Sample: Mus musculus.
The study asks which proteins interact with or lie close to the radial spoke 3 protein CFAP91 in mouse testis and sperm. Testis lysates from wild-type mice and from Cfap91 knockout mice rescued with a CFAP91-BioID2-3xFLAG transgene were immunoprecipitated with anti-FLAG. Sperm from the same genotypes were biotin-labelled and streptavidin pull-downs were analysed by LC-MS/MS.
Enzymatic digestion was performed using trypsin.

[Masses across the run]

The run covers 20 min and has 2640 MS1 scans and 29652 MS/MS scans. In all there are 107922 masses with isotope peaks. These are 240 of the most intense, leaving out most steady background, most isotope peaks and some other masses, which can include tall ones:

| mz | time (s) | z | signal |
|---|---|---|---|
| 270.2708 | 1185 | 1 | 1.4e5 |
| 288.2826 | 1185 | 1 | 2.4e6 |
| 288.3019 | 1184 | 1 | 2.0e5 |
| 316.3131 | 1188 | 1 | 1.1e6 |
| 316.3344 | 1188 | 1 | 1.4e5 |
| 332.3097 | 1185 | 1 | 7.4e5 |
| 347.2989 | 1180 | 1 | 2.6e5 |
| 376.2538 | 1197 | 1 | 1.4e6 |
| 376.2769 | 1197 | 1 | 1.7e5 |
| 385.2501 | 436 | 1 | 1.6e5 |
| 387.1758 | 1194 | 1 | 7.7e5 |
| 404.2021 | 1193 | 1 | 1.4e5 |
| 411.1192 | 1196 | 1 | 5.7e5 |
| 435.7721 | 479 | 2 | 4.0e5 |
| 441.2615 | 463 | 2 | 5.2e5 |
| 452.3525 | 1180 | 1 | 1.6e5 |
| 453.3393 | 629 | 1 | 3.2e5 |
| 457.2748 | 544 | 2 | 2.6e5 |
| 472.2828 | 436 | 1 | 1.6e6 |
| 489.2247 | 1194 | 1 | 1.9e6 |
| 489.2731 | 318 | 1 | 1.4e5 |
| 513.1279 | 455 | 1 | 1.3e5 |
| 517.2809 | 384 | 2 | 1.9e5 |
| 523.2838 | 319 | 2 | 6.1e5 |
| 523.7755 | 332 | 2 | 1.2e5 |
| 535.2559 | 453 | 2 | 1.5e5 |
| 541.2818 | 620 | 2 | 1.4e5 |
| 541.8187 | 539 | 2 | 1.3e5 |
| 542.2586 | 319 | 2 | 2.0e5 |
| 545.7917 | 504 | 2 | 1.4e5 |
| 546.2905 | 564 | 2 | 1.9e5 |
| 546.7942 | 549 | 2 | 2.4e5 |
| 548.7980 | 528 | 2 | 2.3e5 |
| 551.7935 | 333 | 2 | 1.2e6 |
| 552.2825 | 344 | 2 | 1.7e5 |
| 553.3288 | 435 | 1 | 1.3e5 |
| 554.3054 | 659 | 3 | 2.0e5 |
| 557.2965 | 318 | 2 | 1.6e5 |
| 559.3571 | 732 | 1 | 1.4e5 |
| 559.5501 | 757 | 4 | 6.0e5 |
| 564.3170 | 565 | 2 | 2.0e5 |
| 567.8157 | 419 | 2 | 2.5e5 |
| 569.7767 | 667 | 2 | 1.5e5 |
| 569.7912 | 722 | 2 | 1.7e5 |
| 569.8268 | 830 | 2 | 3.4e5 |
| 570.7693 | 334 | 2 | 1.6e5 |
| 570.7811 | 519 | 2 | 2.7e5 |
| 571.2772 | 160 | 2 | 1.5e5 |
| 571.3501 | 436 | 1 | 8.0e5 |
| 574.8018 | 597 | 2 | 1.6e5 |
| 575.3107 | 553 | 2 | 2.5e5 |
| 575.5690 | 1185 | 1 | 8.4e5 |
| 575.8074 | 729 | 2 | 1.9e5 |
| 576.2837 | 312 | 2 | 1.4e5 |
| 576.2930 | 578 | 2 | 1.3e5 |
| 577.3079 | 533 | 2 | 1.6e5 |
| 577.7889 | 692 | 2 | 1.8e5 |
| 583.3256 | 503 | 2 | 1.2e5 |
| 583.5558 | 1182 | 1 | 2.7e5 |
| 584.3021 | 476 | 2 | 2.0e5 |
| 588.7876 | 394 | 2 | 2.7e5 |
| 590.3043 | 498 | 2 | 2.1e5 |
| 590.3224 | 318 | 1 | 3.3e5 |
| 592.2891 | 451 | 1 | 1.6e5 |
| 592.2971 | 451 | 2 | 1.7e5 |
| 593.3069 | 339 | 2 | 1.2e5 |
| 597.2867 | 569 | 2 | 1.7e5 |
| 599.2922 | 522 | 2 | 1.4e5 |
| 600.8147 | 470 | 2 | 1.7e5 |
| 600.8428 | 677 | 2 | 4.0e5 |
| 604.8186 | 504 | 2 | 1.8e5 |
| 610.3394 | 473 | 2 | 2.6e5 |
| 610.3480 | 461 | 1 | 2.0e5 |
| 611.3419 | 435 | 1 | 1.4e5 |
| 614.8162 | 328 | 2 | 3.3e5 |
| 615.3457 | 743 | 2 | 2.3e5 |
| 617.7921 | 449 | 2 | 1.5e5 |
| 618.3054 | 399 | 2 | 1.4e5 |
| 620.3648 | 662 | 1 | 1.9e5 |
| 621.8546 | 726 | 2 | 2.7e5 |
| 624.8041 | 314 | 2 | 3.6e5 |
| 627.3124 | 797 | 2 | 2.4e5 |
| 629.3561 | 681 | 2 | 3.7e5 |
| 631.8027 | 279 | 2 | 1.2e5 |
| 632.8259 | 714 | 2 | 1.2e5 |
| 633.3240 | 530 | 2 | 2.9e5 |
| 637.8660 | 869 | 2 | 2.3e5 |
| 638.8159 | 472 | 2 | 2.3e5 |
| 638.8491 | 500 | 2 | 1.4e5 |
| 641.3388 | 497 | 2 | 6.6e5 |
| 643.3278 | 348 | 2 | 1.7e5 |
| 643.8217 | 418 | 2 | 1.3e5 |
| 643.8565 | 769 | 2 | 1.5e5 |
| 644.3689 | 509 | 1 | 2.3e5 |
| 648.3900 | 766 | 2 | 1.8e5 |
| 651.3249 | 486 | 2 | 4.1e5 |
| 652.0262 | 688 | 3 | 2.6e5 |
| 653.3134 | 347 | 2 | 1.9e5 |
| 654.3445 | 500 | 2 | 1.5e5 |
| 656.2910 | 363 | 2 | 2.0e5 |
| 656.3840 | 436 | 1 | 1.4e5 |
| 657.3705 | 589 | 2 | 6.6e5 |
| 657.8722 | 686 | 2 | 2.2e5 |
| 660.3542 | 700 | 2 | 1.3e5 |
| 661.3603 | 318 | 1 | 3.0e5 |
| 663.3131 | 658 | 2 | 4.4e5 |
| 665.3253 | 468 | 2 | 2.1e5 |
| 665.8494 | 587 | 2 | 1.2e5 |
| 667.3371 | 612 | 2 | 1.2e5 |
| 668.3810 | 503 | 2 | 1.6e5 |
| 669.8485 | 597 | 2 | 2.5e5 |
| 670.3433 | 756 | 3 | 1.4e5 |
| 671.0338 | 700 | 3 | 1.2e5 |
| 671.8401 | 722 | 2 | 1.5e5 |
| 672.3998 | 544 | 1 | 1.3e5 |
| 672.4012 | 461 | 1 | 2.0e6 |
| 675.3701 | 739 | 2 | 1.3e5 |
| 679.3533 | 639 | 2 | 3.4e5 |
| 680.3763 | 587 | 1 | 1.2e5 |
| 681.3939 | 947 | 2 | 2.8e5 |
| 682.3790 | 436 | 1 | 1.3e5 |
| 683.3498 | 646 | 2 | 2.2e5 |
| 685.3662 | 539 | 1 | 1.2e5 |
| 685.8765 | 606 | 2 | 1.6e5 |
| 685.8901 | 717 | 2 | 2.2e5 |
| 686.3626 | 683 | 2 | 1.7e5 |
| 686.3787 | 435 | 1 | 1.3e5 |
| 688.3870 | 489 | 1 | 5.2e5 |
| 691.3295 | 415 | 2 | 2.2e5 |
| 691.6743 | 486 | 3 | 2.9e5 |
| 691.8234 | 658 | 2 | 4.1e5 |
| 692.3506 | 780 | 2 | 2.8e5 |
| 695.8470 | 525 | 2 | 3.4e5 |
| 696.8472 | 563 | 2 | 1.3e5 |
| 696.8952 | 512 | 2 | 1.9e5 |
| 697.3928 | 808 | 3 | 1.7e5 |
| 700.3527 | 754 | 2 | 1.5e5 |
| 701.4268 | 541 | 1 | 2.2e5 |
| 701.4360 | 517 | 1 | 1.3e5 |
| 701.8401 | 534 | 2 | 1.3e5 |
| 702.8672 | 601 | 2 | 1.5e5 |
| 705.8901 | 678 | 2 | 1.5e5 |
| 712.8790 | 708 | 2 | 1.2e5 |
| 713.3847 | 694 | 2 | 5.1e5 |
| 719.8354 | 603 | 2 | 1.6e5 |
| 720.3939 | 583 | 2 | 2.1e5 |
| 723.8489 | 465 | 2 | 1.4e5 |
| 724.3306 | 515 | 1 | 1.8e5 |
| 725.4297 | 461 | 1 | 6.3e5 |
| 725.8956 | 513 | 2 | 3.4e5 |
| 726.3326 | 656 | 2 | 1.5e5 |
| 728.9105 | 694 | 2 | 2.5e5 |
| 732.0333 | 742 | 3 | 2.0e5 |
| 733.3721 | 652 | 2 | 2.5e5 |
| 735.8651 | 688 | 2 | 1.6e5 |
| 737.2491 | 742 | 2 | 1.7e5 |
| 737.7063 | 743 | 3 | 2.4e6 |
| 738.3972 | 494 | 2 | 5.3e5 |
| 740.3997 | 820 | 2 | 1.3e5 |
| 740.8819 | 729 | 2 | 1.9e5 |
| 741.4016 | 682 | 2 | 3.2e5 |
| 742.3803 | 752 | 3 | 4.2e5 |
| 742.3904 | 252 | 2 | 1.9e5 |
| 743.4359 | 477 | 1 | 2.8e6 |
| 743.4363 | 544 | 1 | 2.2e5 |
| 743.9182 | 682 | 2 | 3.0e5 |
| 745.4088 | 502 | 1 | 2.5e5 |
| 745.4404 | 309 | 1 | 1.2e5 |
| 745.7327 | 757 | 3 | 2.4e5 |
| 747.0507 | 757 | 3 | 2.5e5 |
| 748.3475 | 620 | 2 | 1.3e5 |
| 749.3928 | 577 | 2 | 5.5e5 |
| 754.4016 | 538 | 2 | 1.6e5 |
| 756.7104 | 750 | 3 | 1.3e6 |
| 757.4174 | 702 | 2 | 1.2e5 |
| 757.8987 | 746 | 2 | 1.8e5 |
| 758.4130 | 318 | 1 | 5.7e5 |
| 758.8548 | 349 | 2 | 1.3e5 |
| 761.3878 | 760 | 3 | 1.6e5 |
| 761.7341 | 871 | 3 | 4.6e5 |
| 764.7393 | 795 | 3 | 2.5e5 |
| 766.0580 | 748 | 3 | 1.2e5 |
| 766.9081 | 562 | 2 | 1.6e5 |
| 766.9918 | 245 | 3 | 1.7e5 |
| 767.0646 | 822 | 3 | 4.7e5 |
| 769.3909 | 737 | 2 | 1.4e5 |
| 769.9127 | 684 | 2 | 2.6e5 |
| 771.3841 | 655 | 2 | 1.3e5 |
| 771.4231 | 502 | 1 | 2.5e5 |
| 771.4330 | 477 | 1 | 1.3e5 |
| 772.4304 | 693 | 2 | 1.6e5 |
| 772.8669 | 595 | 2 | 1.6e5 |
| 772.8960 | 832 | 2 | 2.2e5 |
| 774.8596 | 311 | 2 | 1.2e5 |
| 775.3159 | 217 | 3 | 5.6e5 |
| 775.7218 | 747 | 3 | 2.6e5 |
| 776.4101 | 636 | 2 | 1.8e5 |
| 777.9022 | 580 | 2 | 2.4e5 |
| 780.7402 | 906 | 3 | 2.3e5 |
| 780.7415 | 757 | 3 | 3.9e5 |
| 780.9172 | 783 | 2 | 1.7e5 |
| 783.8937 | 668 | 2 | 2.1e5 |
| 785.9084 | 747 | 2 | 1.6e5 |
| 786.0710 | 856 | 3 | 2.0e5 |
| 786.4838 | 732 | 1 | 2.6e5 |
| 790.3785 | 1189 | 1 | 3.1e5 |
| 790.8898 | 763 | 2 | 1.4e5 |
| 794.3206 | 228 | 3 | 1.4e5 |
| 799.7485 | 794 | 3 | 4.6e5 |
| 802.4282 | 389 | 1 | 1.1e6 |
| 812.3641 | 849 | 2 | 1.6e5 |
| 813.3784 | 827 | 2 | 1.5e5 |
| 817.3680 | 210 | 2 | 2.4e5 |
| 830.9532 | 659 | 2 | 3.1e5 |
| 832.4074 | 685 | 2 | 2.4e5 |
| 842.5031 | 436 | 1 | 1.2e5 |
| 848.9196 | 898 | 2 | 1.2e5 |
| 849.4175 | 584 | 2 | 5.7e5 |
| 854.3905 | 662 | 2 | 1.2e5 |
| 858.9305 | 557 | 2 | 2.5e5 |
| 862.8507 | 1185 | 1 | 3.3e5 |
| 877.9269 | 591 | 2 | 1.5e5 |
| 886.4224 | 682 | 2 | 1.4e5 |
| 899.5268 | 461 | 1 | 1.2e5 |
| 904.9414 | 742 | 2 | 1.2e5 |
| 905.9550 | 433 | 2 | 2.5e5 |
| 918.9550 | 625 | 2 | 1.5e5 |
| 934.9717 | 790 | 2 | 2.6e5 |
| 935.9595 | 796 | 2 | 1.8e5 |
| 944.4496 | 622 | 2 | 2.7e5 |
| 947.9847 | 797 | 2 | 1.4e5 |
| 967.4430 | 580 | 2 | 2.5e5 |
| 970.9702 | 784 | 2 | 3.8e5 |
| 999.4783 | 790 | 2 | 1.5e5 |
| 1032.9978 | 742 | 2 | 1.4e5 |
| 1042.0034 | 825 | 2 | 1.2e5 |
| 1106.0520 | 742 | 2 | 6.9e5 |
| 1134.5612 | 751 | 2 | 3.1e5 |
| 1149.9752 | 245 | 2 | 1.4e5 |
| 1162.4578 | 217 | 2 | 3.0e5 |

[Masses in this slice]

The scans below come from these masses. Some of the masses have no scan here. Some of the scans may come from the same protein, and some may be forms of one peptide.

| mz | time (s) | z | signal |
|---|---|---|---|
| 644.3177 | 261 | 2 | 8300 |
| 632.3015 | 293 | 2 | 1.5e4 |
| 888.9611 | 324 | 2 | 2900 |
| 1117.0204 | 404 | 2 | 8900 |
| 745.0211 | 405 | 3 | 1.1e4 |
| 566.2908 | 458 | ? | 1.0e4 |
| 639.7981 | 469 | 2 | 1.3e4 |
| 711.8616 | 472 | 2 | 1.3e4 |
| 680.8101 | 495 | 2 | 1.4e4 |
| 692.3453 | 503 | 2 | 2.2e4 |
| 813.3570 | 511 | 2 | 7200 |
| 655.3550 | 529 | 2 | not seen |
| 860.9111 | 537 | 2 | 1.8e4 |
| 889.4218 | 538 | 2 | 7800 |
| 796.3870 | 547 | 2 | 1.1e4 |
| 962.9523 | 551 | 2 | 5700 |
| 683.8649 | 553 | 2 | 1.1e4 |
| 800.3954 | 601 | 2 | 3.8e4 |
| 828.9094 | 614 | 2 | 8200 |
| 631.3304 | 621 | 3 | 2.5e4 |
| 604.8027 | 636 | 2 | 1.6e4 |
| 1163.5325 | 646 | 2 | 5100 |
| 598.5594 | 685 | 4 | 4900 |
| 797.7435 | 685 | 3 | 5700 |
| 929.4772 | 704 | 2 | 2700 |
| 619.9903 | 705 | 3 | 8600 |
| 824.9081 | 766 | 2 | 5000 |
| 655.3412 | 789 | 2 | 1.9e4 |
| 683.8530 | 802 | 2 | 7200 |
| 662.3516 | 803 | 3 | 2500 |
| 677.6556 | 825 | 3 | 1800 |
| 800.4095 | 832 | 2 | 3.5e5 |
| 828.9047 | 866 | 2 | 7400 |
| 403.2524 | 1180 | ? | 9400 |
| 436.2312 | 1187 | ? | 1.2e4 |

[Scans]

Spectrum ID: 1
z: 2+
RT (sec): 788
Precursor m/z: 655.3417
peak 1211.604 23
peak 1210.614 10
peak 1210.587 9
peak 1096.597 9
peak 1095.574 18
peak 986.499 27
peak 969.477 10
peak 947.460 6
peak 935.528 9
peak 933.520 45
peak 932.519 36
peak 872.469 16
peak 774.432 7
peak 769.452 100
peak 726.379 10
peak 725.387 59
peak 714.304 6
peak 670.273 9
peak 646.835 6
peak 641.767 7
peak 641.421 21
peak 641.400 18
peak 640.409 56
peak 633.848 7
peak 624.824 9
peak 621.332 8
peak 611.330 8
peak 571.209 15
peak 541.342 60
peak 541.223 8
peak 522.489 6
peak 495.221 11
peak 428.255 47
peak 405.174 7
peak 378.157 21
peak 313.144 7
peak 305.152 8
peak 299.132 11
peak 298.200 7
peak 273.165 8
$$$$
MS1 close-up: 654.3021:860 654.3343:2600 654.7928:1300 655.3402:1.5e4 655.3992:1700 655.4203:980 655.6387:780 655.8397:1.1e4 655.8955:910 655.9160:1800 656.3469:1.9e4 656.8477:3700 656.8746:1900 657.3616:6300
Possible identities:
- VDYYEVLGVPR	99%
Annotation:
  378.16 b3
  428.26 y4
  541.22 b4
  541.34 y5
  640.41 y6
  646.84 p-17(2+)
  670.27 b5
  769.45 y7
  932.52 y8
  1095.57 y9
  1210.61 y10

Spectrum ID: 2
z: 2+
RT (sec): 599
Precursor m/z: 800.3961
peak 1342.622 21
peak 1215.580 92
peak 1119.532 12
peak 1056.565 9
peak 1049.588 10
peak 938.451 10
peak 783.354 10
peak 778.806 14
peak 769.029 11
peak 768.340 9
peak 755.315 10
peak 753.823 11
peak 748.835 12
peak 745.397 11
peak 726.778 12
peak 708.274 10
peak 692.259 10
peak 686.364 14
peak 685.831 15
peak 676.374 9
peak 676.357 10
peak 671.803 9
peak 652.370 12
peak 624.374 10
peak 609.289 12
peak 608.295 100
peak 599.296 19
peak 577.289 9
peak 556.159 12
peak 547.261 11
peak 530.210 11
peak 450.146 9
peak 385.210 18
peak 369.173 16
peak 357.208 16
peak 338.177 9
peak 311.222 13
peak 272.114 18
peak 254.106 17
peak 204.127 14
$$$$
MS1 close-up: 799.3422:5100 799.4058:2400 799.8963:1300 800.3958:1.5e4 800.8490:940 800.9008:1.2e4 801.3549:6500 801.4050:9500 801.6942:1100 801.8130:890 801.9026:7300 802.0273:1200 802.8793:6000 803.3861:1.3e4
Possible identities:
- EAAIPGLNEDEVASGK	60%
Annotation:
  385.21 b4
  599.30 y12-18(2+)
  608.30 y12(2+)
  624.37 a7
  652.37 b7
  1215.58 y12

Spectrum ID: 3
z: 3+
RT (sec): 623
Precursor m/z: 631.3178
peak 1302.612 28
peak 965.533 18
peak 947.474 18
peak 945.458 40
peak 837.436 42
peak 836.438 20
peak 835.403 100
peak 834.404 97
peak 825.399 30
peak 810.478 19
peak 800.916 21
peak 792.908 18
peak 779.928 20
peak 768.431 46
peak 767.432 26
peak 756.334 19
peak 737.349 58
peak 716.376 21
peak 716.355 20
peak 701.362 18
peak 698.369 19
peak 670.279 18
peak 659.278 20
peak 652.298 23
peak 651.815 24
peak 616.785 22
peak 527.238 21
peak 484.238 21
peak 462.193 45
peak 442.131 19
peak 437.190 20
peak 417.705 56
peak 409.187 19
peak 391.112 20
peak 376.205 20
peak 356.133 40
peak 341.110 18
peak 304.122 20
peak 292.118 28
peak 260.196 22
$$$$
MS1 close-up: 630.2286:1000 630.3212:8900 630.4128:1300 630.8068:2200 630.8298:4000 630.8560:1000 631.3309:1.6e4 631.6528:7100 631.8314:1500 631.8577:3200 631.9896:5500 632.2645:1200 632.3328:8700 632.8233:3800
Possible identities:
- [Carbamidomethyl]-YAGLKPEELPTC[Carbamidomethyl]ESLK	40%
Annotation:
  260.20 y2
  409.19 y7-17(2+)
  417.71 y7(2+)
  484.24 internal-KPEE
  651.82 y11(2+)
  737.35 y6
  800.92 y14(2+)
  834.40 y7
  835.40 y7 iso1
  836.44 y15(2+)
  945.46 b8
  947.47 y8
  1302.61 y11

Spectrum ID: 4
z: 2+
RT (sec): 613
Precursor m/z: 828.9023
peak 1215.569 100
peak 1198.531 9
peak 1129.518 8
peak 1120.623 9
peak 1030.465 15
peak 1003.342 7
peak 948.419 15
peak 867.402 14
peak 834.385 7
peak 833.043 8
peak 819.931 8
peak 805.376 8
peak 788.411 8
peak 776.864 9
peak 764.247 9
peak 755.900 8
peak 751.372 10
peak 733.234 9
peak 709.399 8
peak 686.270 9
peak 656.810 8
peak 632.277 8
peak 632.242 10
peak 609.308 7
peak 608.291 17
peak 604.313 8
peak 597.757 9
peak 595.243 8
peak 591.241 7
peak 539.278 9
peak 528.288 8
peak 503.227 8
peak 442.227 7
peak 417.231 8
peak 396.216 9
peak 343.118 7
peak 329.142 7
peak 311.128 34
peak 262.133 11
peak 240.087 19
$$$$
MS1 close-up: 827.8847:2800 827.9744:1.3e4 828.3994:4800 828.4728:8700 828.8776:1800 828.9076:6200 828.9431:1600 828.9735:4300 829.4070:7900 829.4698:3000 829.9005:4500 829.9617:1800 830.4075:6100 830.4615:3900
Possible identities:
- [Carbamidomethyl]-EAAIPGLNEDEVASGK	35%
Annotation:
  329.14 b3
  442.23 b4
  539.28 b5
  608.29 y12(2+)
  834.39 y8
  948.42 y9
  1215.57 y12

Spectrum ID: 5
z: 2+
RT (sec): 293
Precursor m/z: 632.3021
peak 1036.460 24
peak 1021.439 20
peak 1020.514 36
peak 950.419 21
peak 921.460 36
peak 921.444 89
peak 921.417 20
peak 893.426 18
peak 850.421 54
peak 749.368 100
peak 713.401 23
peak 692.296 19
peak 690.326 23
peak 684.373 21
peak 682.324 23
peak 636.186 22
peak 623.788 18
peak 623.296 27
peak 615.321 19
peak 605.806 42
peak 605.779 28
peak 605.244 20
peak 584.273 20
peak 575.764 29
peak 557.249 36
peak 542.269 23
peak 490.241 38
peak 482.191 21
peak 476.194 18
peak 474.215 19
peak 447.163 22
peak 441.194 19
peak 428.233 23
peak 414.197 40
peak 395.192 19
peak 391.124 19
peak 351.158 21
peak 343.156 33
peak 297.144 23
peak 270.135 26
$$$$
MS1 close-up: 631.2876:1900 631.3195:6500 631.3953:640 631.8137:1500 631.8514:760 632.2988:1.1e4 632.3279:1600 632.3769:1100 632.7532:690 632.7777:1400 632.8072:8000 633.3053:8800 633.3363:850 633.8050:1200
Possible identities:
- DQVATSESELGK	90%
Annotation:
  343.16 b3
  414.20 b4
  584.27 b6-18
  623.30 p-18(2+)
  623.79 p-17(2+)
  749.37 y7
  850.42 y8
  921.46 y9
  1020.51 y10

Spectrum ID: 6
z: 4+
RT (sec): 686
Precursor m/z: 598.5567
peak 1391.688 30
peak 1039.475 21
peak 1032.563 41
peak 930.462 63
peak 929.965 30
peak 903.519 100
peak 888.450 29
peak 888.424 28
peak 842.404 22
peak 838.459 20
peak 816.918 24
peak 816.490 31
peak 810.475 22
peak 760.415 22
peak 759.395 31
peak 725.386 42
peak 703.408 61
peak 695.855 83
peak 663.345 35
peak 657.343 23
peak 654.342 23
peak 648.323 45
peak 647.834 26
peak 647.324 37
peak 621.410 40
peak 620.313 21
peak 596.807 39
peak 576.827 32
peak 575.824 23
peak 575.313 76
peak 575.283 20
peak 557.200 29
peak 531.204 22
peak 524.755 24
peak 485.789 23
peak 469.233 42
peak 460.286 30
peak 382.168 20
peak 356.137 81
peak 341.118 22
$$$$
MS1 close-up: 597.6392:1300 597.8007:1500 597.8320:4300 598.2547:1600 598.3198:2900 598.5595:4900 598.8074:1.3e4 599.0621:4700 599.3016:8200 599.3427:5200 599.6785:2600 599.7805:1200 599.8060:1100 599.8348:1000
Possible identities:
- YAGLKPEELPTC[Carbamidomethyl]ESLKDTIAR	99%
Annotation:
  460.29 y4
  575.31 y5
  596.81 y10(2+)
  620.31 y16(3+)
  647.32 y11(2+)
  695.86 y12(2+)
  703.41 y6
  759.40 b7
  816.49 y7
  816.92 y14(2+)
  888.45 b8
  903.52 y8
  929.97 y16(2+)
  930.46 y16(2+) iso1
  1032.56 y9

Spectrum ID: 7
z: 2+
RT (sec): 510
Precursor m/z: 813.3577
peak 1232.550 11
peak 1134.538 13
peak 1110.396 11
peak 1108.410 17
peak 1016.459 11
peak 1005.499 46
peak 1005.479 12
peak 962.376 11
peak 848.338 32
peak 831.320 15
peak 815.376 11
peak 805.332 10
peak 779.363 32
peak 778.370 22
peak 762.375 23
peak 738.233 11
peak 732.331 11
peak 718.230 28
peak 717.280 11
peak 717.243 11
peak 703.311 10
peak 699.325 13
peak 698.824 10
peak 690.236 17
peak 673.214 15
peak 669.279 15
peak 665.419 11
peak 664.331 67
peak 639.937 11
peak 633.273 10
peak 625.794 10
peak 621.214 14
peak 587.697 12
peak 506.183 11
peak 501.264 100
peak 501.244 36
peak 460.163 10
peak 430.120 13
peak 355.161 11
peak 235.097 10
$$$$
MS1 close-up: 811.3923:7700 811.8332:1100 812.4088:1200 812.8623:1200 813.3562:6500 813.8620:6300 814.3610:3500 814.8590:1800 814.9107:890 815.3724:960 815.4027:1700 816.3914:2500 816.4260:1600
Possible identities:
- GD[Carbamidomethyl]FDENLNYPEQK	30%
- [Carbamidomethyl]-GDFDENLNYPEQK	25%
- GDFD[Carbamidomethyl]ENLNYPEQK	5%
Annotation for the leading candidate:
  355.16 internal-PEQ
  501.26 y4
  506.18 internal-FDEN
  621.21 b5
  664.33 y5
  698.82 y11(2+)
  699.33 y11(2+) iso1
  717.24 b6-18
  718.23 b6-17
  778.37 y6
  831.32 b7-17
  848.34 b7
  962.38 b8
  1005.50 y8
  1108.41 b9-17
  1134.54 y9
  1232.55 y10-17

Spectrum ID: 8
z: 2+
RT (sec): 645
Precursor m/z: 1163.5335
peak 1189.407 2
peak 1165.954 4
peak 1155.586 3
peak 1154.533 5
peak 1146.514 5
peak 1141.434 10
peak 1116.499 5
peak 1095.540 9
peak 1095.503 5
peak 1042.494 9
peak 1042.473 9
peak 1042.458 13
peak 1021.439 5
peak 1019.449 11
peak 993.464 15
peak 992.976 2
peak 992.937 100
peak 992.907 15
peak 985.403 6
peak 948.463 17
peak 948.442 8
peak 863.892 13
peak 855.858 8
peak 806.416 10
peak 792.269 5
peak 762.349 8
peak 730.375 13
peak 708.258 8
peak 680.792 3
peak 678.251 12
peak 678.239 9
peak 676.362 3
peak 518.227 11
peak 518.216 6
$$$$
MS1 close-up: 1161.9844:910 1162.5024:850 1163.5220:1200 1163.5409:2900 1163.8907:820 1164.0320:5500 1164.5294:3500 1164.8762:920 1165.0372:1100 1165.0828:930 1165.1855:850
Possible identities:
- EIVPYQEC[Carbamidomethyl]PDFGSGAGQSASVK	90%
Annotation:
  518.23 internal-PYQE
  676.36 y7
  678.25 internal-PYQEC[Carbamidomethyl]
  730.38 b6
  948.46 y11
  992.94 y19(2+)
  1019.45 b8
  1042.47 y20(2+)
  1095.54 y12
  1116.50 b9
  1154.53 p-18(2+)

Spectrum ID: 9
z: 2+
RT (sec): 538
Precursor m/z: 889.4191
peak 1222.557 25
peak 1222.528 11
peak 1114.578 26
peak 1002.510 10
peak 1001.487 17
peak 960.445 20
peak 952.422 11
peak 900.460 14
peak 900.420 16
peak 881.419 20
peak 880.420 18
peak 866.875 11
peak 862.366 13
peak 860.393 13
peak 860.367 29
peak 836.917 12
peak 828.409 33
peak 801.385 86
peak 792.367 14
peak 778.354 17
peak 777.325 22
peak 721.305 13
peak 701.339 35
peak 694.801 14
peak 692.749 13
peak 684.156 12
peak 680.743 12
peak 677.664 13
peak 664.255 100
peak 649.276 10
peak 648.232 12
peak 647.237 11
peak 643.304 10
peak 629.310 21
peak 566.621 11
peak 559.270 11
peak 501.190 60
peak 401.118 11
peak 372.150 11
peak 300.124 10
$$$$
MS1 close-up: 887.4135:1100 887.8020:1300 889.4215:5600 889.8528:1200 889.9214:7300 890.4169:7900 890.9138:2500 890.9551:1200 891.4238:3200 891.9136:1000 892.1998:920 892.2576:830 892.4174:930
Possible identities:
- [Carbamidomethyl]-AQDEYLTVTGNPADAR	40%
Annotation:
  372.15 b3
  501.19 b4
  643.30 y6
  647.24 b5-17
  664.26 b5
  777.33 b6
  801.39 y8
  860.37 b7-18
  880.42 p-18(2+)
  900.46 y9
  960.45 b8-17
  1001.49 y10
  1114.58 y11

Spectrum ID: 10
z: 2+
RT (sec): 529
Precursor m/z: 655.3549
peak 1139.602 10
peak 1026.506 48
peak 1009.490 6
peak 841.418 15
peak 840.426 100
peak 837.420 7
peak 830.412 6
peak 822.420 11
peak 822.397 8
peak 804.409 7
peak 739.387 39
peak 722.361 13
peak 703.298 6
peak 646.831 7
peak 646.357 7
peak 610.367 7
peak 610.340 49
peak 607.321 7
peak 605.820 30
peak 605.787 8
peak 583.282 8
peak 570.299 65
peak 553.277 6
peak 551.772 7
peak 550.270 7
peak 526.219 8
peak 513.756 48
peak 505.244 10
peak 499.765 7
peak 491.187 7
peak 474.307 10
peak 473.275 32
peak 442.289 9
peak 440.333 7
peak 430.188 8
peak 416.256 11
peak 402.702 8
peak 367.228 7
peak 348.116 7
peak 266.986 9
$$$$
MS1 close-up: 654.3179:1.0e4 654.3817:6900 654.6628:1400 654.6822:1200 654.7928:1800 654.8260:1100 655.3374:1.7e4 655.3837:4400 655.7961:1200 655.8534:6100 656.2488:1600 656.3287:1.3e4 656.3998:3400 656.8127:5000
Possible identities:
- VALWTEHGQLR	99%
Annotation:
  416.26 y3
  473.28 y4
  505.24 y8-17(2+)
  513.76 y8(2+)
  570.30 y9(2+)
  605.82 y10(2+)
  610.34 y5
  646.83 p-17(2+)
  722.36 y6-17
  739.39 y6
  822.42 y7-18
  837.42 b7
  840.43 y7
  1009.49 y8-17
  1026.51 y8
  1139.60 y9

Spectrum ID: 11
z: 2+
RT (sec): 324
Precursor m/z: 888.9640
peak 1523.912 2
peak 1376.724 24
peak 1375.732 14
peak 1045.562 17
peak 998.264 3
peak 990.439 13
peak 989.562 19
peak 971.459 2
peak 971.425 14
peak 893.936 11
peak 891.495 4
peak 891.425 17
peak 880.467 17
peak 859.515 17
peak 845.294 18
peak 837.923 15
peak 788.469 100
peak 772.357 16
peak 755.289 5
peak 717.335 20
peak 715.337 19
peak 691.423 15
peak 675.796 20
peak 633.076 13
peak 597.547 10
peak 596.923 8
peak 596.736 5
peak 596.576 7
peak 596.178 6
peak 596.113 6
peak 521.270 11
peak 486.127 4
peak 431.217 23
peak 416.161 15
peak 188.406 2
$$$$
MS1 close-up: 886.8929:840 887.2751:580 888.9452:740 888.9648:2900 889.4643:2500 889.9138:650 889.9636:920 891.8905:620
Possible identities:
- NSSLTQTGEAPPPKPPR	90%
Annotation:
  691.42 y6
  772.36 b8-17
  788.47 y7
  859.52 y8
  1045.56 y10
  1375.73 y13

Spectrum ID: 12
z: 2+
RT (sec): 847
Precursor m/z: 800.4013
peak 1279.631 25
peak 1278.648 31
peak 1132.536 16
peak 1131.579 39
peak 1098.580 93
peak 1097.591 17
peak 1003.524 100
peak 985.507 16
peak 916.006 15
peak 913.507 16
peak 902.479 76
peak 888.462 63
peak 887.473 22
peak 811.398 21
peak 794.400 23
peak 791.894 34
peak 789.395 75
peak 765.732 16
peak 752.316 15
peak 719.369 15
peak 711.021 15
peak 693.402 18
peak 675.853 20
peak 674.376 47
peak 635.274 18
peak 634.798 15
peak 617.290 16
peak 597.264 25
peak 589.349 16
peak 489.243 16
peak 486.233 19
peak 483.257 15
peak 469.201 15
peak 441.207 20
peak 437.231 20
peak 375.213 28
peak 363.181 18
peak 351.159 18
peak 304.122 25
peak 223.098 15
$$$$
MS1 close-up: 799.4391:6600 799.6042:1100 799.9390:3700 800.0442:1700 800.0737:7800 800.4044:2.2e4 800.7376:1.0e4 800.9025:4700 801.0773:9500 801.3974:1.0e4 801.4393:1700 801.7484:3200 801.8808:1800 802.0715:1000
Possible identities:
- YSAFQTLDGEIDLK	90%
Annotation:
  304.12 b3-18
  441.21 a4
  469.20 b4
  597.26 b5
  674.38 y6
  789.40 y7
  811.40 b7
  902.48 y8
  985.51 y9-18
  1003.52 y9
  1131.58 y10
  1278.65 y11

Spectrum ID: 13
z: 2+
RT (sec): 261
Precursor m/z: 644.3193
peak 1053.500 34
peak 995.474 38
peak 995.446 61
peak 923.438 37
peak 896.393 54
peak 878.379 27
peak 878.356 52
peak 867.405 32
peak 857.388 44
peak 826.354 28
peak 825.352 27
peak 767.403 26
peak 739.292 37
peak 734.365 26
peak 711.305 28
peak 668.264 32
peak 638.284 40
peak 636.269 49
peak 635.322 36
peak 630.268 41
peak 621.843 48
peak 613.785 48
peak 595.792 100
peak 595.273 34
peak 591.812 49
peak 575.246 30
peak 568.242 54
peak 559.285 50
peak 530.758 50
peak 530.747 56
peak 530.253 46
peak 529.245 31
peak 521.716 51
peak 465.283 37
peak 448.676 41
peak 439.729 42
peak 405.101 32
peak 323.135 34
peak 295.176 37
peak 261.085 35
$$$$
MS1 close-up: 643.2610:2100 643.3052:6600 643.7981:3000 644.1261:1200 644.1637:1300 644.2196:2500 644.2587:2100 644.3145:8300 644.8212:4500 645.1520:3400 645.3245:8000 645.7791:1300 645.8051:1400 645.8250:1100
Possible identities:
- VGAHGSEEGAVFK	90%
Annotation:
  530.76 y10(2+)
  635.32 p-18(2+)
  638.28 b7
  923.44 y9

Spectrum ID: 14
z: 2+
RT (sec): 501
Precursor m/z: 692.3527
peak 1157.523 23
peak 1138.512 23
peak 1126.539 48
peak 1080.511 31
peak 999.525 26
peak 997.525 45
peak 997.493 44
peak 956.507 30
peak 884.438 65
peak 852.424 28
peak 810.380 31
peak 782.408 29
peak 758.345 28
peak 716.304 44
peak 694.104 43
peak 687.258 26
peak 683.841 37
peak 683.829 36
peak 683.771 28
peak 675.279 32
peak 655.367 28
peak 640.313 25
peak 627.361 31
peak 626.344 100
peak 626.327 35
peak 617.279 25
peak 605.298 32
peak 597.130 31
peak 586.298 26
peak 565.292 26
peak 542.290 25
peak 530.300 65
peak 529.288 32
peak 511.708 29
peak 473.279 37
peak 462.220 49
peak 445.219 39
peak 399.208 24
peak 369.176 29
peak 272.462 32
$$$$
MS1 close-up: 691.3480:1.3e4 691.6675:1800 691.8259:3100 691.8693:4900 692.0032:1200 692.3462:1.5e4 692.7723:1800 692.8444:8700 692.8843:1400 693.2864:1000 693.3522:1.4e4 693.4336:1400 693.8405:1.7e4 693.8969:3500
Possible identities:
- SIGEIEEPPGEVK	90%
Annotation:
  369.18 b4-18
  529.29 y5
  626.34 y6
  640.31 y12-17(2+)
  683.84 p-17(2+)
  758.35 b7
  884.44 y8
  997.53 y9
  1126.54 y10
  1138.51 b11

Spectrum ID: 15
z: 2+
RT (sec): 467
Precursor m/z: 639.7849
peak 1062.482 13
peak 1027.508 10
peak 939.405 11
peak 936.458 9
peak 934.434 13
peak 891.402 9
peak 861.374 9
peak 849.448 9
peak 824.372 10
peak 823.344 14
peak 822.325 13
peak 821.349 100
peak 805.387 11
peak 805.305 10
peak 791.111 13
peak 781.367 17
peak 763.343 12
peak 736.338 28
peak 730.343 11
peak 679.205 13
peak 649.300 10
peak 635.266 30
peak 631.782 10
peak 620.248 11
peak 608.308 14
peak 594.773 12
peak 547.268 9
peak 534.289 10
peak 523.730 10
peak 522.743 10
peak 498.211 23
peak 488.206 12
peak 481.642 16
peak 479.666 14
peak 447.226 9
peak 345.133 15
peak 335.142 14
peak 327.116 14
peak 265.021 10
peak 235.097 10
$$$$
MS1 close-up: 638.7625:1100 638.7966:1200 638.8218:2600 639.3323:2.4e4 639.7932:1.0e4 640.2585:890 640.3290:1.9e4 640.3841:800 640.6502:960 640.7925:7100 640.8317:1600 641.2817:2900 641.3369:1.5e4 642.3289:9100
Possible identities:
- DTQIWHYC[Carbamidomethyl]R	99%
Annotation:
  498.21 y3
  635.27 y4
  763.34 b6-18
  781.37 b6
  821.35 y5
  934.43 y6
  1062.48 y7

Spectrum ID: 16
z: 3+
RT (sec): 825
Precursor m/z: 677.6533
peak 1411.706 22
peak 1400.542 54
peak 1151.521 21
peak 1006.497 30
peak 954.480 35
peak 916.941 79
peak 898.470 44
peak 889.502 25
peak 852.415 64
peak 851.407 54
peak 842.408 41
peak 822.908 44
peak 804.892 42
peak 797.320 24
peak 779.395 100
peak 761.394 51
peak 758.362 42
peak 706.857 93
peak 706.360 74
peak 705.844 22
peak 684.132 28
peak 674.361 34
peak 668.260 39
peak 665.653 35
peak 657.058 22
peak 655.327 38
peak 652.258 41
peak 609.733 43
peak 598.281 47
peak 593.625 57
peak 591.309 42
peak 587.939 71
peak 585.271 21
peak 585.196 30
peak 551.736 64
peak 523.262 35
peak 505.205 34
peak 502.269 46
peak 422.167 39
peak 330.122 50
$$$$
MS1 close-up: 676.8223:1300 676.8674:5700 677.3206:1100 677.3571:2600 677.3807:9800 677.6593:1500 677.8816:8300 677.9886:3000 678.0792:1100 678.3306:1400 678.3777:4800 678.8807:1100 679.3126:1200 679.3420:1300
Possible identities:
- EAEGSFTEYEKEIEELK	90%
Annotation:
  655.33 y10(2+)
  705.84 y11(2+)
  779.40 y12(2+)
  822.91 y13(2+)
  842.41 y14-18(2+)
  851.41 y14(2+)

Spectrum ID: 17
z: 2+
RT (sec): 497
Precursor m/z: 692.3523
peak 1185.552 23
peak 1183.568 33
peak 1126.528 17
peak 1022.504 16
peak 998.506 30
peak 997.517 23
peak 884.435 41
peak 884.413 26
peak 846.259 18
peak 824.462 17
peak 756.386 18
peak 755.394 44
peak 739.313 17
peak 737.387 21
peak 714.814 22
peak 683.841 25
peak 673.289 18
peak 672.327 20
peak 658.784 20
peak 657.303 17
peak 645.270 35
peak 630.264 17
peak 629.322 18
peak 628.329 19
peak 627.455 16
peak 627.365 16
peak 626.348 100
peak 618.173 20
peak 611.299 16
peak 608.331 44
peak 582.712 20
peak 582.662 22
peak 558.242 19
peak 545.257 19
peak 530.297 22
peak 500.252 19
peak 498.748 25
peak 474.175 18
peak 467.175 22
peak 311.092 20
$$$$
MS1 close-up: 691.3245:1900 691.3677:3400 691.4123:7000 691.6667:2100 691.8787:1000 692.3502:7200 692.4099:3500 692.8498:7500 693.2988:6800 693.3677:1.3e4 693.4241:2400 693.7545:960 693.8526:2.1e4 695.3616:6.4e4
The same precursor as scan 14 and at about the same time. Shared peaks include that scan's y6, y8 and y9.
Possible identities:
- SIGEIEEPPGEVK	90%
Annotation:
  608.33 y6-18
  611.30 b6-18
  626.35 y6
  629.32 b6
  683.84 p-17(2+)
  737.39 y7-18
  755.39 y7
  884.44 y8
  997.52 y9
  1183.57 y11

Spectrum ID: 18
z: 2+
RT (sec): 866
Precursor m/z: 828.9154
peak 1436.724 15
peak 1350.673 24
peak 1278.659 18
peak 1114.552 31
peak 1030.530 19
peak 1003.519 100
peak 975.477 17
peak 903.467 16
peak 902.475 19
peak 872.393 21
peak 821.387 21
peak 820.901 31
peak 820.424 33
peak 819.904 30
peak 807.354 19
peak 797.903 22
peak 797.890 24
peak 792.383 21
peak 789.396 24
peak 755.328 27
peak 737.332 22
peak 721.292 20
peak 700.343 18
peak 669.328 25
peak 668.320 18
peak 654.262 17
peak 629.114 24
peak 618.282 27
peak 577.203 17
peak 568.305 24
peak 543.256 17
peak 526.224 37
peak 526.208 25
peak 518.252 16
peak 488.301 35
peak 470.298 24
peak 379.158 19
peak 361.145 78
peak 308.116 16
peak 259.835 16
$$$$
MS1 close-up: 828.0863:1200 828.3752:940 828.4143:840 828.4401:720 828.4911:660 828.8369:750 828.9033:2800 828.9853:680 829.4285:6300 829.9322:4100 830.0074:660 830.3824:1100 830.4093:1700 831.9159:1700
Compared with scan 12, this peptide measures about 57.03 Da heavier. Shared peaks include that scan's y7, y8, y9 and y11. Shifted by that mass: that scan's b4 to 526.22.
Possible identities:
- [Carbamidomethyl]-YSAFQTLDGEIDLK	90%
Annotation:
  308.12 b2
  361.15 b3-18
  379.16 b3
  470.30 y4-18
  488.30 y4
  526.22 b4
  755.33 b6
  789.40 y7
  819.90 p-18(2+)
  902.48 y8
  1003.52 y9
  1114.55 y10-17
  1278.66 y11
  1436.72 y13

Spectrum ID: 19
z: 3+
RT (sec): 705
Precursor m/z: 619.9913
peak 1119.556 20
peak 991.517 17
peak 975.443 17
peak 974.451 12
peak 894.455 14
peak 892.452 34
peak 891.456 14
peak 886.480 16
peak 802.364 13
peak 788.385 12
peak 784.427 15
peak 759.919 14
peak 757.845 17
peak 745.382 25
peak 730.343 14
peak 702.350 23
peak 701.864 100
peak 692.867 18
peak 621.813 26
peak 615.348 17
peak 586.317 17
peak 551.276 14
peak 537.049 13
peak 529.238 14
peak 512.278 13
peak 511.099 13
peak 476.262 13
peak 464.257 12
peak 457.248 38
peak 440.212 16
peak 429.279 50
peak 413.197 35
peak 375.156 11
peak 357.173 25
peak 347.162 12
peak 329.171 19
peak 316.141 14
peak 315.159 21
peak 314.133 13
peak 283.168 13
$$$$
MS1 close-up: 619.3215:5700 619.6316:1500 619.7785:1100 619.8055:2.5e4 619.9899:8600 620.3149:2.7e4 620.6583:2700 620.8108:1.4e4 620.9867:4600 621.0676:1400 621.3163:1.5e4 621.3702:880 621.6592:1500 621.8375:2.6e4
Possible identities:
- VGDAIPSVEVFEGEPGKK	90%
Annotation:
  429.28 y4
  551.28 y10-18(2+)
  615.35 y6
  692.87 y13-18(2+)
  701.86 y13(2+)
  891.46 y8
  1119.56 y10

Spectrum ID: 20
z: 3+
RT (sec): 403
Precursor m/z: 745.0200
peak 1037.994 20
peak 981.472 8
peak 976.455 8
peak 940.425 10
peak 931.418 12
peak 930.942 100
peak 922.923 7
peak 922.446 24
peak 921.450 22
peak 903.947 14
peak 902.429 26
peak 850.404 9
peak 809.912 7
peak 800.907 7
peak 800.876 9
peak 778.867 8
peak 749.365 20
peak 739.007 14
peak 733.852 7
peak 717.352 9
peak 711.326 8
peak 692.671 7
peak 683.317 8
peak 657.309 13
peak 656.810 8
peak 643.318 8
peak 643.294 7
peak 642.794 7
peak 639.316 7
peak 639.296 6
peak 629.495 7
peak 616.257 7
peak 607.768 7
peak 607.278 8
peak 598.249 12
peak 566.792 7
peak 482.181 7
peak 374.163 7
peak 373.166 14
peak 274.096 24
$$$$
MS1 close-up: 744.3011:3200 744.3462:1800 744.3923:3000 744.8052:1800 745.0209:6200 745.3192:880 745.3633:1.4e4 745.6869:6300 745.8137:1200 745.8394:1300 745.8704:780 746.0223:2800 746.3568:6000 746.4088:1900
Relative to scan 5, the neutral mass is about 969.45 Da heavier. Recurring here: that scan's y7, y8 and y9.
Possible identities:
- SADVGGEEPKDQVATSESELGK	90%
Annotation:
  373.17 b4
  598.25 b7-18
  607.28 b12(2+)
  616.26 b7
  656.81 b13(2+)
  657.31 b13(2+) iso1
  683.32 b14-18(2+)
  733.85 b15-18(2+)
  739.01 p-18(3+)
  749.37 y7
  800.88 y15-17(2+)
  850.40 y8
  902.43 y17(2+)
  921.45 y9
  922.45 y18-17(2+)
  930.94 y18(2+)
  1037.99 y20(2+)

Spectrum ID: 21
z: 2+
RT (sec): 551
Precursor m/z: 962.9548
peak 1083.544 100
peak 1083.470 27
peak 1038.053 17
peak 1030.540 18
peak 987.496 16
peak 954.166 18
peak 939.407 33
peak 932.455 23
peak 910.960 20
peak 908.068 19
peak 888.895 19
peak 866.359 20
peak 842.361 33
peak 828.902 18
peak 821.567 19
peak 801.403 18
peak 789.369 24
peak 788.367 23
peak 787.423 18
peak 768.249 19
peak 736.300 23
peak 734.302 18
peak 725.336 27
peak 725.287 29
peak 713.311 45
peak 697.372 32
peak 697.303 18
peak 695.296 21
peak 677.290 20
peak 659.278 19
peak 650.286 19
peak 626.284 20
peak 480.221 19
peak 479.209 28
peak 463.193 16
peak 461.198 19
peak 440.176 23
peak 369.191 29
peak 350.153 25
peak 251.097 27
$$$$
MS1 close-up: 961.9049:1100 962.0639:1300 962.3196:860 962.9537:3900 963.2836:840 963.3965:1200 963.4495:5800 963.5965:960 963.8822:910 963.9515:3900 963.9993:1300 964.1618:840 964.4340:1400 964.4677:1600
Possible identities:
- SYVEFSEPTTSSLQHGR	90%
Annotation:
  461.20 b4-18
  479.21 b4
  626.28 b5
  695.30 b6-18
  697.37 y6
  713.31 b6
  788.37 y14(2+)
  828.90 y15-18(2+)
  842.36 b7
  939.41 b8
  1083.54 y10

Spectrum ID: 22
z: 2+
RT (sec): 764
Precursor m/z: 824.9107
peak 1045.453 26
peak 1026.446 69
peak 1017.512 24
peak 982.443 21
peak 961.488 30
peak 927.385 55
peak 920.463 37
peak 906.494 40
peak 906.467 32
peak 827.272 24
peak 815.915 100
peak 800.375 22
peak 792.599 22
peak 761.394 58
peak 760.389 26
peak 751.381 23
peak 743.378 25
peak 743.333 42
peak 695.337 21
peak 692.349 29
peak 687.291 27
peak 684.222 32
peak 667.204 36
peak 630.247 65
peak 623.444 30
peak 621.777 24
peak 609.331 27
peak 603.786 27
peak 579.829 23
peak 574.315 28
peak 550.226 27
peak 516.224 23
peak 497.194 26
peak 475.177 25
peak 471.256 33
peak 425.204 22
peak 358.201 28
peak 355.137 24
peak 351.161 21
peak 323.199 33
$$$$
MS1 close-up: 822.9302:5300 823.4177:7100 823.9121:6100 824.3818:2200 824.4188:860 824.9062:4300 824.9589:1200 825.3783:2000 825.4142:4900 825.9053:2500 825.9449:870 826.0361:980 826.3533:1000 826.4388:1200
Possible identities:
- EFSEHIDSVPTFLK	90%
Annotation:
  475.18 b4-18
  621.78 b11(2+)
  630.25 b5
  743.33 b6
  751.38 y13-18(2+)
  760.39 y13(2+)
  815.92 p-18(2+)
  906.49 y8
  927.39 b8-18
  1026.45 b9-18

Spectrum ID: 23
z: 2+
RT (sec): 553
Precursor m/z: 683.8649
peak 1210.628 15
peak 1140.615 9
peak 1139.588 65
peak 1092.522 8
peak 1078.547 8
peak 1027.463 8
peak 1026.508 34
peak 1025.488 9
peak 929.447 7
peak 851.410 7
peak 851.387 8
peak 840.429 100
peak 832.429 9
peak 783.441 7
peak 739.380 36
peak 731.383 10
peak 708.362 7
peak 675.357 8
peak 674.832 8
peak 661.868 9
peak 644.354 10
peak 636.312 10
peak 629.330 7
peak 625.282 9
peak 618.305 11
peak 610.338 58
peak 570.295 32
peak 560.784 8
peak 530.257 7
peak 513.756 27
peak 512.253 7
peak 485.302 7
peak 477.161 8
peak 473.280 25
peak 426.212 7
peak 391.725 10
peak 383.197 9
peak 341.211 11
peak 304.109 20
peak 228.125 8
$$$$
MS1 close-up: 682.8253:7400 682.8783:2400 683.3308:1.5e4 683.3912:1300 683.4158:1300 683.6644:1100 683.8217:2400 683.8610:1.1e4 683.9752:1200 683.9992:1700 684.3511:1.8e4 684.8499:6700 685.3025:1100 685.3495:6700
Compared with scan 10, the neutral mass is about 57.02 Da heavier. Shared peaks include that scan's y4, y5, y6, y7, y8, y8(2+), y9 and y9(2+).
Possible identities:
- [Carbamidomethyl]-VALWTEHGQLR	85%
Annotation:
  473.28 y4
  513.76 y8(2+)
  530.26 internal-LWTE
  570.30 y9(2+)
  610.34 y5
  739.38 y6
  840.43 y7
  1026.51 y8
  1139.59 y9
  1210.63 y10

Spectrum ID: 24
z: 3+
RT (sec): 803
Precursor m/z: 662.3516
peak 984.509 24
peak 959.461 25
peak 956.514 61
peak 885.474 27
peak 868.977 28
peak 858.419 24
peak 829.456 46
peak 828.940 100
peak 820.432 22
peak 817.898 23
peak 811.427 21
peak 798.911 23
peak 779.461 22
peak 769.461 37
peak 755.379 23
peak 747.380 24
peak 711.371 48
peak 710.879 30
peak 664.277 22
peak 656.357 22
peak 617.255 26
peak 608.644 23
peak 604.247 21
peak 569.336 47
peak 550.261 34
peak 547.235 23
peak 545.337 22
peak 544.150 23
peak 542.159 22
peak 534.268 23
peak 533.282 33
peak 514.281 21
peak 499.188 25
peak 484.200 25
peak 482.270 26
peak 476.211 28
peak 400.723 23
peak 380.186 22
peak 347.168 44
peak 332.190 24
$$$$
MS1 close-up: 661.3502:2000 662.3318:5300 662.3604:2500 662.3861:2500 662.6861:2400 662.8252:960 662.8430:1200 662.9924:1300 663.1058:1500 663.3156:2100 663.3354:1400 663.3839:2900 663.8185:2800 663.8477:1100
Possible identities:
- [Carbamidomethyl]-SALFAQINQGESITHALK	30%
Annotation:
  533.28 y10-18(2+)
  569.34 y5
  656.36 p-18(3+)
  710.88 y13-18(2+)
  711.37 y13-17(2+)
  769.46 y7
  820.43 y15-17(2+)
  828.94 y15(2+)
  885.47 y16(2+)

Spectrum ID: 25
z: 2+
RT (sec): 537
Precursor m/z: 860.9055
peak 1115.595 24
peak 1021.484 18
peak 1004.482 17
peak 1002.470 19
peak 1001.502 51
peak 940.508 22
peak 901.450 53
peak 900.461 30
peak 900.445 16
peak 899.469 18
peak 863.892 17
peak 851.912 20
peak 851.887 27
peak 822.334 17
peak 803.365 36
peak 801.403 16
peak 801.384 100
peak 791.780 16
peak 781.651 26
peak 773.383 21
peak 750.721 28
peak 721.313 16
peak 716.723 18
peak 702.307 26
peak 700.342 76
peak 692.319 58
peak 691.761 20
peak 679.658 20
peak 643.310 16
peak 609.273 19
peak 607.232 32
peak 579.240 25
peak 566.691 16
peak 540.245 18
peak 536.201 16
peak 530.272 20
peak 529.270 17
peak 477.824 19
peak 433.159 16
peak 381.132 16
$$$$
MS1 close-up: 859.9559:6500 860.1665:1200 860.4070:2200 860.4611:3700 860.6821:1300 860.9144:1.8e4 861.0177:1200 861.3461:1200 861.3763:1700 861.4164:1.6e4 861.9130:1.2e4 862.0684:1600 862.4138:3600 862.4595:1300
Possible identities:
- AQDEYLTVTGNPADAR	90%
Annotation:
  529.27 y5
  536.20 internal-QDEY
  579.24 a5
  607.23 b5
  643.31 y6
  700.34 y7
  702.31 b6-18
  801.38 y8
  803.37 b7-18
  851.91 p-18(2+)
  900.46 y9
  1001.50 y10
  1021.48 b9

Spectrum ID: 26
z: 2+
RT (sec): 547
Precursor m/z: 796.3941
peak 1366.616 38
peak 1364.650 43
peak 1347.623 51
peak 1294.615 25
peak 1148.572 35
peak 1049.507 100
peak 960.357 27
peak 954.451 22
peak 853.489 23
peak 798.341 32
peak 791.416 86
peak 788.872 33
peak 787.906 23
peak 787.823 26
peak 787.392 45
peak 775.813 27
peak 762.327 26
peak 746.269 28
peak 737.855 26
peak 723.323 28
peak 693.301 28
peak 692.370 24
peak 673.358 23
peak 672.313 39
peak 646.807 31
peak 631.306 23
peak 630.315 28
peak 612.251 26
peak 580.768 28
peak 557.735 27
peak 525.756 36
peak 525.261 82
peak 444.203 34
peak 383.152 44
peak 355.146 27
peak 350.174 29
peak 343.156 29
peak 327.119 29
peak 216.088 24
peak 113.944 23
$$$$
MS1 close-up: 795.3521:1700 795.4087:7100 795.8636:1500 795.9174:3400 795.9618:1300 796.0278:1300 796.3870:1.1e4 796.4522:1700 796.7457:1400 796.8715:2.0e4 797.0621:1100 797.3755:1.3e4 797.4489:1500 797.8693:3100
Possible identities:
- VQDTVEESSESILR	90%
Annotation:
  343.16 b3
  444.20 b4
  525.26 y9(2+)
  672.31 b6
  737.86 y13-18(2+)
  787.39 p-18(2+)
  791.42 y7
  1049.51 y9
  1148.57 y10
  1347.62 y12-17
  1364.65 y12

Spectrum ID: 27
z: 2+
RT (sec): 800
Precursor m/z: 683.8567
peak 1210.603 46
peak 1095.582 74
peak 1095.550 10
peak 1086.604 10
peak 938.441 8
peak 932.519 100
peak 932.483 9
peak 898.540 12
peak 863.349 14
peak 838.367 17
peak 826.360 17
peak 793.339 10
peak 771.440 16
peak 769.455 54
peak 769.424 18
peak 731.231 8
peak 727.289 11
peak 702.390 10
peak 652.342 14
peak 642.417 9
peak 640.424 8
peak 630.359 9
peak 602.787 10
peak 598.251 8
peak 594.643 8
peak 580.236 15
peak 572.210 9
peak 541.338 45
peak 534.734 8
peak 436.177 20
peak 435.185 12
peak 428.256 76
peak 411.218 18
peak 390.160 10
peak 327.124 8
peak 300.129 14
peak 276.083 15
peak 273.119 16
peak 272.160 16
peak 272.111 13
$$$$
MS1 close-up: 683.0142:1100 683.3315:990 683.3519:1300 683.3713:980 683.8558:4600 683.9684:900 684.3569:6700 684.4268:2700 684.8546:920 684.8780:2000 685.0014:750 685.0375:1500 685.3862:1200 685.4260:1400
Against scan 1, this peptide measures about 57.03 Da heavier. The peaks in common include that scan's y4, y5, y6, y7, y8, y9 and y10. Moved by the same mass: that scan's b3 to 435.19, b4 to 598.25, b5 to 727.29.
Possible identities:
- [Carbamidomethyl]-VDYYEVLGVPR	85%
Annotation:
  428.26 y4
  435.19 b3
  541.34 y5
  580.24 b4-18
  598.25 b4
  640.42 y6
  727.29 b5
  769.46 y7
  826.36 b6
  932.52 y8
  1095.55 b9
  1095.58 y9
  1210.60 y10

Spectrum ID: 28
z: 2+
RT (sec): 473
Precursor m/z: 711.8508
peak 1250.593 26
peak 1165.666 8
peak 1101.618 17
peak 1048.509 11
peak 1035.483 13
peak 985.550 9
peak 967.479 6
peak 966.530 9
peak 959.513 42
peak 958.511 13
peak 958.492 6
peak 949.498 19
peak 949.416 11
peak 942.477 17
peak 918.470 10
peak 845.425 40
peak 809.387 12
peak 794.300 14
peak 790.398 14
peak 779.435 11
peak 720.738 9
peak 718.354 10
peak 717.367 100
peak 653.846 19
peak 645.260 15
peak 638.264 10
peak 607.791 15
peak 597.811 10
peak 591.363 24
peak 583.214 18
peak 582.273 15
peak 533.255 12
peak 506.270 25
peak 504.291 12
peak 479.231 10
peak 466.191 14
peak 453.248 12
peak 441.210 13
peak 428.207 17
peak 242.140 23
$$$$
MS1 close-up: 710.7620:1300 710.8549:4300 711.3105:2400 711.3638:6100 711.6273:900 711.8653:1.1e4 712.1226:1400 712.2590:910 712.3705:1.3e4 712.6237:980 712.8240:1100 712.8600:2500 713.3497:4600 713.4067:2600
Possible identities:
- ATEYLQPNPAYR	90%
Annotation:
  453.25 internal-LQPN
  506.27 y4
  717.37 y6
  845.43 y7
  958.51 y8

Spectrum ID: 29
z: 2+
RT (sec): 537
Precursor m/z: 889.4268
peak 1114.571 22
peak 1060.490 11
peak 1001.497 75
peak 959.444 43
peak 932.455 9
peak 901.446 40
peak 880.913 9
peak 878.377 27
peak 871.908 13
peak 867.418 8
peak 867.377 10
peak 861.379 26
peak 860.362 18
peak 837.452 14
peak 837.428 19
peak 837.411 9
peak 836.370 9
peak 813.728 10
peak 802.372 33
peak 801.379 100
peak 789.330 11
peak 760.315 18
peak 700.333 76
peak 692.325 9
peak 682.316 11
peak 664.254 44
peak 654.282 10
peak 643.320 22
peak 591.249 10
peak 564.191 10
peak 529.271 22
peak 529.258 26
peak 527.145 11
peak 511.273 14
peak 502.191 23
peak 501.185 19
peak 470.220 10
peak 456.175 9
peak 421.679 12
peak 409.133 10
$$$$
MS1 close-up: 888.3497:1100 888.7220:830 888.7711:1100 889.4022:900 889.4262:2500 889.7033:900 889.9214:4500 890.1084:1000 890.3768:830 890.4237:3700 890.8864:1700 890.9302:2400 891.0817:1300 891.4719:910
Against scan 25, the neutral mass is about 57.04 Da heavier. Recurring here: scan 25's y5, y6, y7, y8 and y10.
Possible identities:
- [Carbamidomethyl]-AQDEYLTVTGNPADAR	55%
- AQD[Carbamidomethyl]EYLTVTGNPADAR	10%
- AQDE[Carbamidomethyl]YLTVTGNPADAR	5%
Annotation for the leading candidate:
  501.19 b4
  529.27 y5
  643.32 y6
  664.25 b5
  682.32 y7-18
  700.33 y7
  760.32 b6-17
  801.38 y8
  860.36 b7-18
  878.38 b7
  880.91 p-17(2+)
  959.44 b8-18
  1001.50 y10
  1060.49 b9-18
  1114.57 y11

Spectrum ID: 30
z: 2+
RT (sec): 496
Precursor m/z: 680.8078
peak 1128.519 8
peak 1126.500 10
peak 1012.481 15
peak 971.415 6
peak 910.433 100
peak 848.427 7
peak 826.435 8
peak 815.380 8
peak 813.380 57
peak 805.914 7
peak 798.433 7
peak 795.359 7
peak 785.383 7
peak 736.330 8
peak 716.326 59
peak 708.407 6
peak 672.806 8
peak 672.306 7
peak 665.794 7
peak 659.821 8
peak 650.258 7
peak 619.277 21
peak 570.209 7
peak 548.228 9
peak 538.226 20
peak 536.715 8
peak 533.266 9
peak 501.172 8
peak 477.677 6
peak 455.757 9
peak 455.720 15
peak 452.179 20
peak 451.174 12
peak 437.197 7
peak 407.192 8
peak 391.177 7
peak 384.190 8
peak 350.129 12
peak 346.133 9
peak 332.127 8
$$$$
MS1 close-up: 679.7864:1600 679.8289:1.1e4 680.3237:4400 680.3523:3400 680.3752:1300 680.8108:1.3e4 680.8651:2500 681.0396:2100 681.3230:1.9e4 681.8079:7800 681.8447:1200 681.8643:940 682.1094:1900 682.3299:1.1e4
Possible identities:
- SFDTPPPPMDEK	99%
Annotation:
  332.13 b3-18
  350.13 b3
  391.18 y3
  407.19 y7(2+)
  451.17 b4
  455.72 y8(2+)
  548.23 b5
  619.28 y5
  672.31 p-17(2+)
  672.81 p-17(2+) iso1
  716.33 y6
  795.36 y7-18
  813.38 y7
  910.43 y8
  1126.50 y10

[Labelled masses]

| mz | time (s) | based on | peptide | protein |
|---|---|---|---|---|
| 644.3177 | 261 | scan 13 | VGAHGSEEGAVFK | Ckap4 |
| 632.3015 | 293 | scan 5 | DQVATSESELGK | Nasp |
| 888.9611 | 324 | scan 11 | NSSLTQTGEAPPPKPPR | Ift43 |
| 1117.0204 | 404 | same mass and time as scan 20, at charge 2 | SADVGGEEPKDQVATSESELGK | Nasp |
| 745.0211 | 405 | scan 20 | SADVGGEEPKDQVATSESELGK | Nasp |
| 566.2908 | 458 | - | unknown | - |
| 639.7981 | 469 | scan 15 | DTQIWHYC[Carbamidomethyl]R | Crybg3 |
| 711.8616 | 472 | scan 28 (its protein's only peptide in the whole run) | ATEYLQPNPAYR | Sh3gl3 (rests on one peptide) |
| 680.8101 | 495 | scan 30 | SFDTPPPPMDEK | Pgam2 |
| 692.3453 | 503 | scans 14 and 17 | SIGEIEEPPGEVK | Crybg3 |
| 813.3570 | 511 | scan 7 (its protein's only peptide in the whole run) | GD[Carbamidomethyl]FDENLNYPEQK (only a guess) | Vps29, if the peptide is right (rests on one peptide) |
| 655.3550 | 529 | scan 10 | VALWTEHGQLR | Crybg3 |
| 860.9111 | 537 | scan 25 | AQDEYLTVTGNPADAR | Crybg3 |
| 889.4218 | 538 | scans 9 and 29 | [Carbamidomethyl]-AQDEYLTVTGNPADAR (uncertain) | Crybg3, if the peptide is right |
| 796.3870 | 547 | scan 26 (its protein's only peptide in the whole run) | VQDTVEESSESILR | Ptpn2 (rests on one peptide) |
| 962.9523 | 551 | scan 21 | SYVEFSEPTTSSLQHGR | Crybg3 |
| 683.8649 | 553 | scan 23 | [Carbamidomethyl]-VALWTEHGQLR | Crybg3 |
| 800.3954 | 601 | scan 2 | EAAIPGLNEDEVASGK (uncertain) | Nasp, if the peptide is right |
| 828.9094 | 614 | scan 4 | [Carbamidomethyl]-EAAIPGLNEDEVASGK (only a guess) | Nasp, if the peptide is right |
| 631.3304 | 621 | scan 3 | [Carbamidomethyl]-YAGLKPEELPTC[Carbamidomethyl]ESLK (only a guess) | Pgam2, if the peptide is right |
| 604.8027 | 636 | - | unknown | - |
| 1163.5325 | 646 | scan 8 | EIVPYQEC[Carbamidomethyl]PDFGSGAGQSASVK | Crybg3 |
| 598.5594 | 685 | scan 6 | YAGLKPEELPTC[Carbamidomethyl]ESLKDTIAR | Pgam2 |
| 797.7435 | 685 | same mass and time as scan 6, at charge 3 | YAGLKPEELPTC[Carbamidomethyl]ESLKDTIAR | Pgam2 |
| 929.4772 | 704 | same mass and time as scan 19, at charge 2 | VGDAIPSVEVFEGEPGKK | Prdx5 |
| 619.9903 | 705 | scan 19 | VGDAIPSVEVFEGEPGKK | Prdx5 |
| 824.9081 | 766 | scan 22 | EFSEHIDSVPTFLK | Crybg3 |
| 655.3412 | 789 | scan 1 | VDYYEVLGVPR | Dnajb3 |
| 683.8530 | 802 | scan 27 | [Carbamidomethyl]-VDYYEVLGVPR | Dnajb3 |
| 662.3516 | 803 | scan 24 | [Carbamidomethyl]-SALFAQINQGESITHALK (only a guess) | Cap1, if the peptide is right |
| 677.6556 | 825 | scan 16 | EAEGSFTEYEKEIEELK | Nasp |
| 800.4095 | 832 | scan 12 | YSAFQTLDGEIDLK | Ift43 |
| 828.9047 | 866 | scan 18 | [Carbamidomethyl]-YSAFQTLDGEIDLK | Ift43 |
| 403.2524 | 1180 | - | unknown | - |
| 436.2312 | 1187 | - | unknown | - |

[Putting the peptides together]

- Scans 5, 16 and 20: 3 peptides of Nuclear autoantigenic sperm protein (Nasp, Q99MD9). These scans cover residues 304-325 and 613-629 of its 773 residues. Scans 2 and 4 may belong here too.
- Scans 6 and 30: 2 peptides of Phosphoglycerate mutase 2 (Pgam2, O70250). These scans cover residues 118-129 and 142-162 of its 253 residues. Scan 3 may belong here too.
- Scans 8, 10, 14, 15, 17, 21, 22, 23 and 25: 7 peptides of Beta-gamma crystallin domain containing 3 (Crybg3, A0A338P6N4). These scans cover residues 1379-1400, 1886-1898, 2176-2192, 2475-2488, 2828-2843, 2856-2864 and 2889-2899 of its 2952 residues. Scans 9 and 29 may belong here too.
- Scans 11, 12 and 18: 2 peptides of Intraflagellar transport protein 43 homolog (Ift43, Q9DA69). These scans cover residues 41-57 and 140-153 of its 206 residues.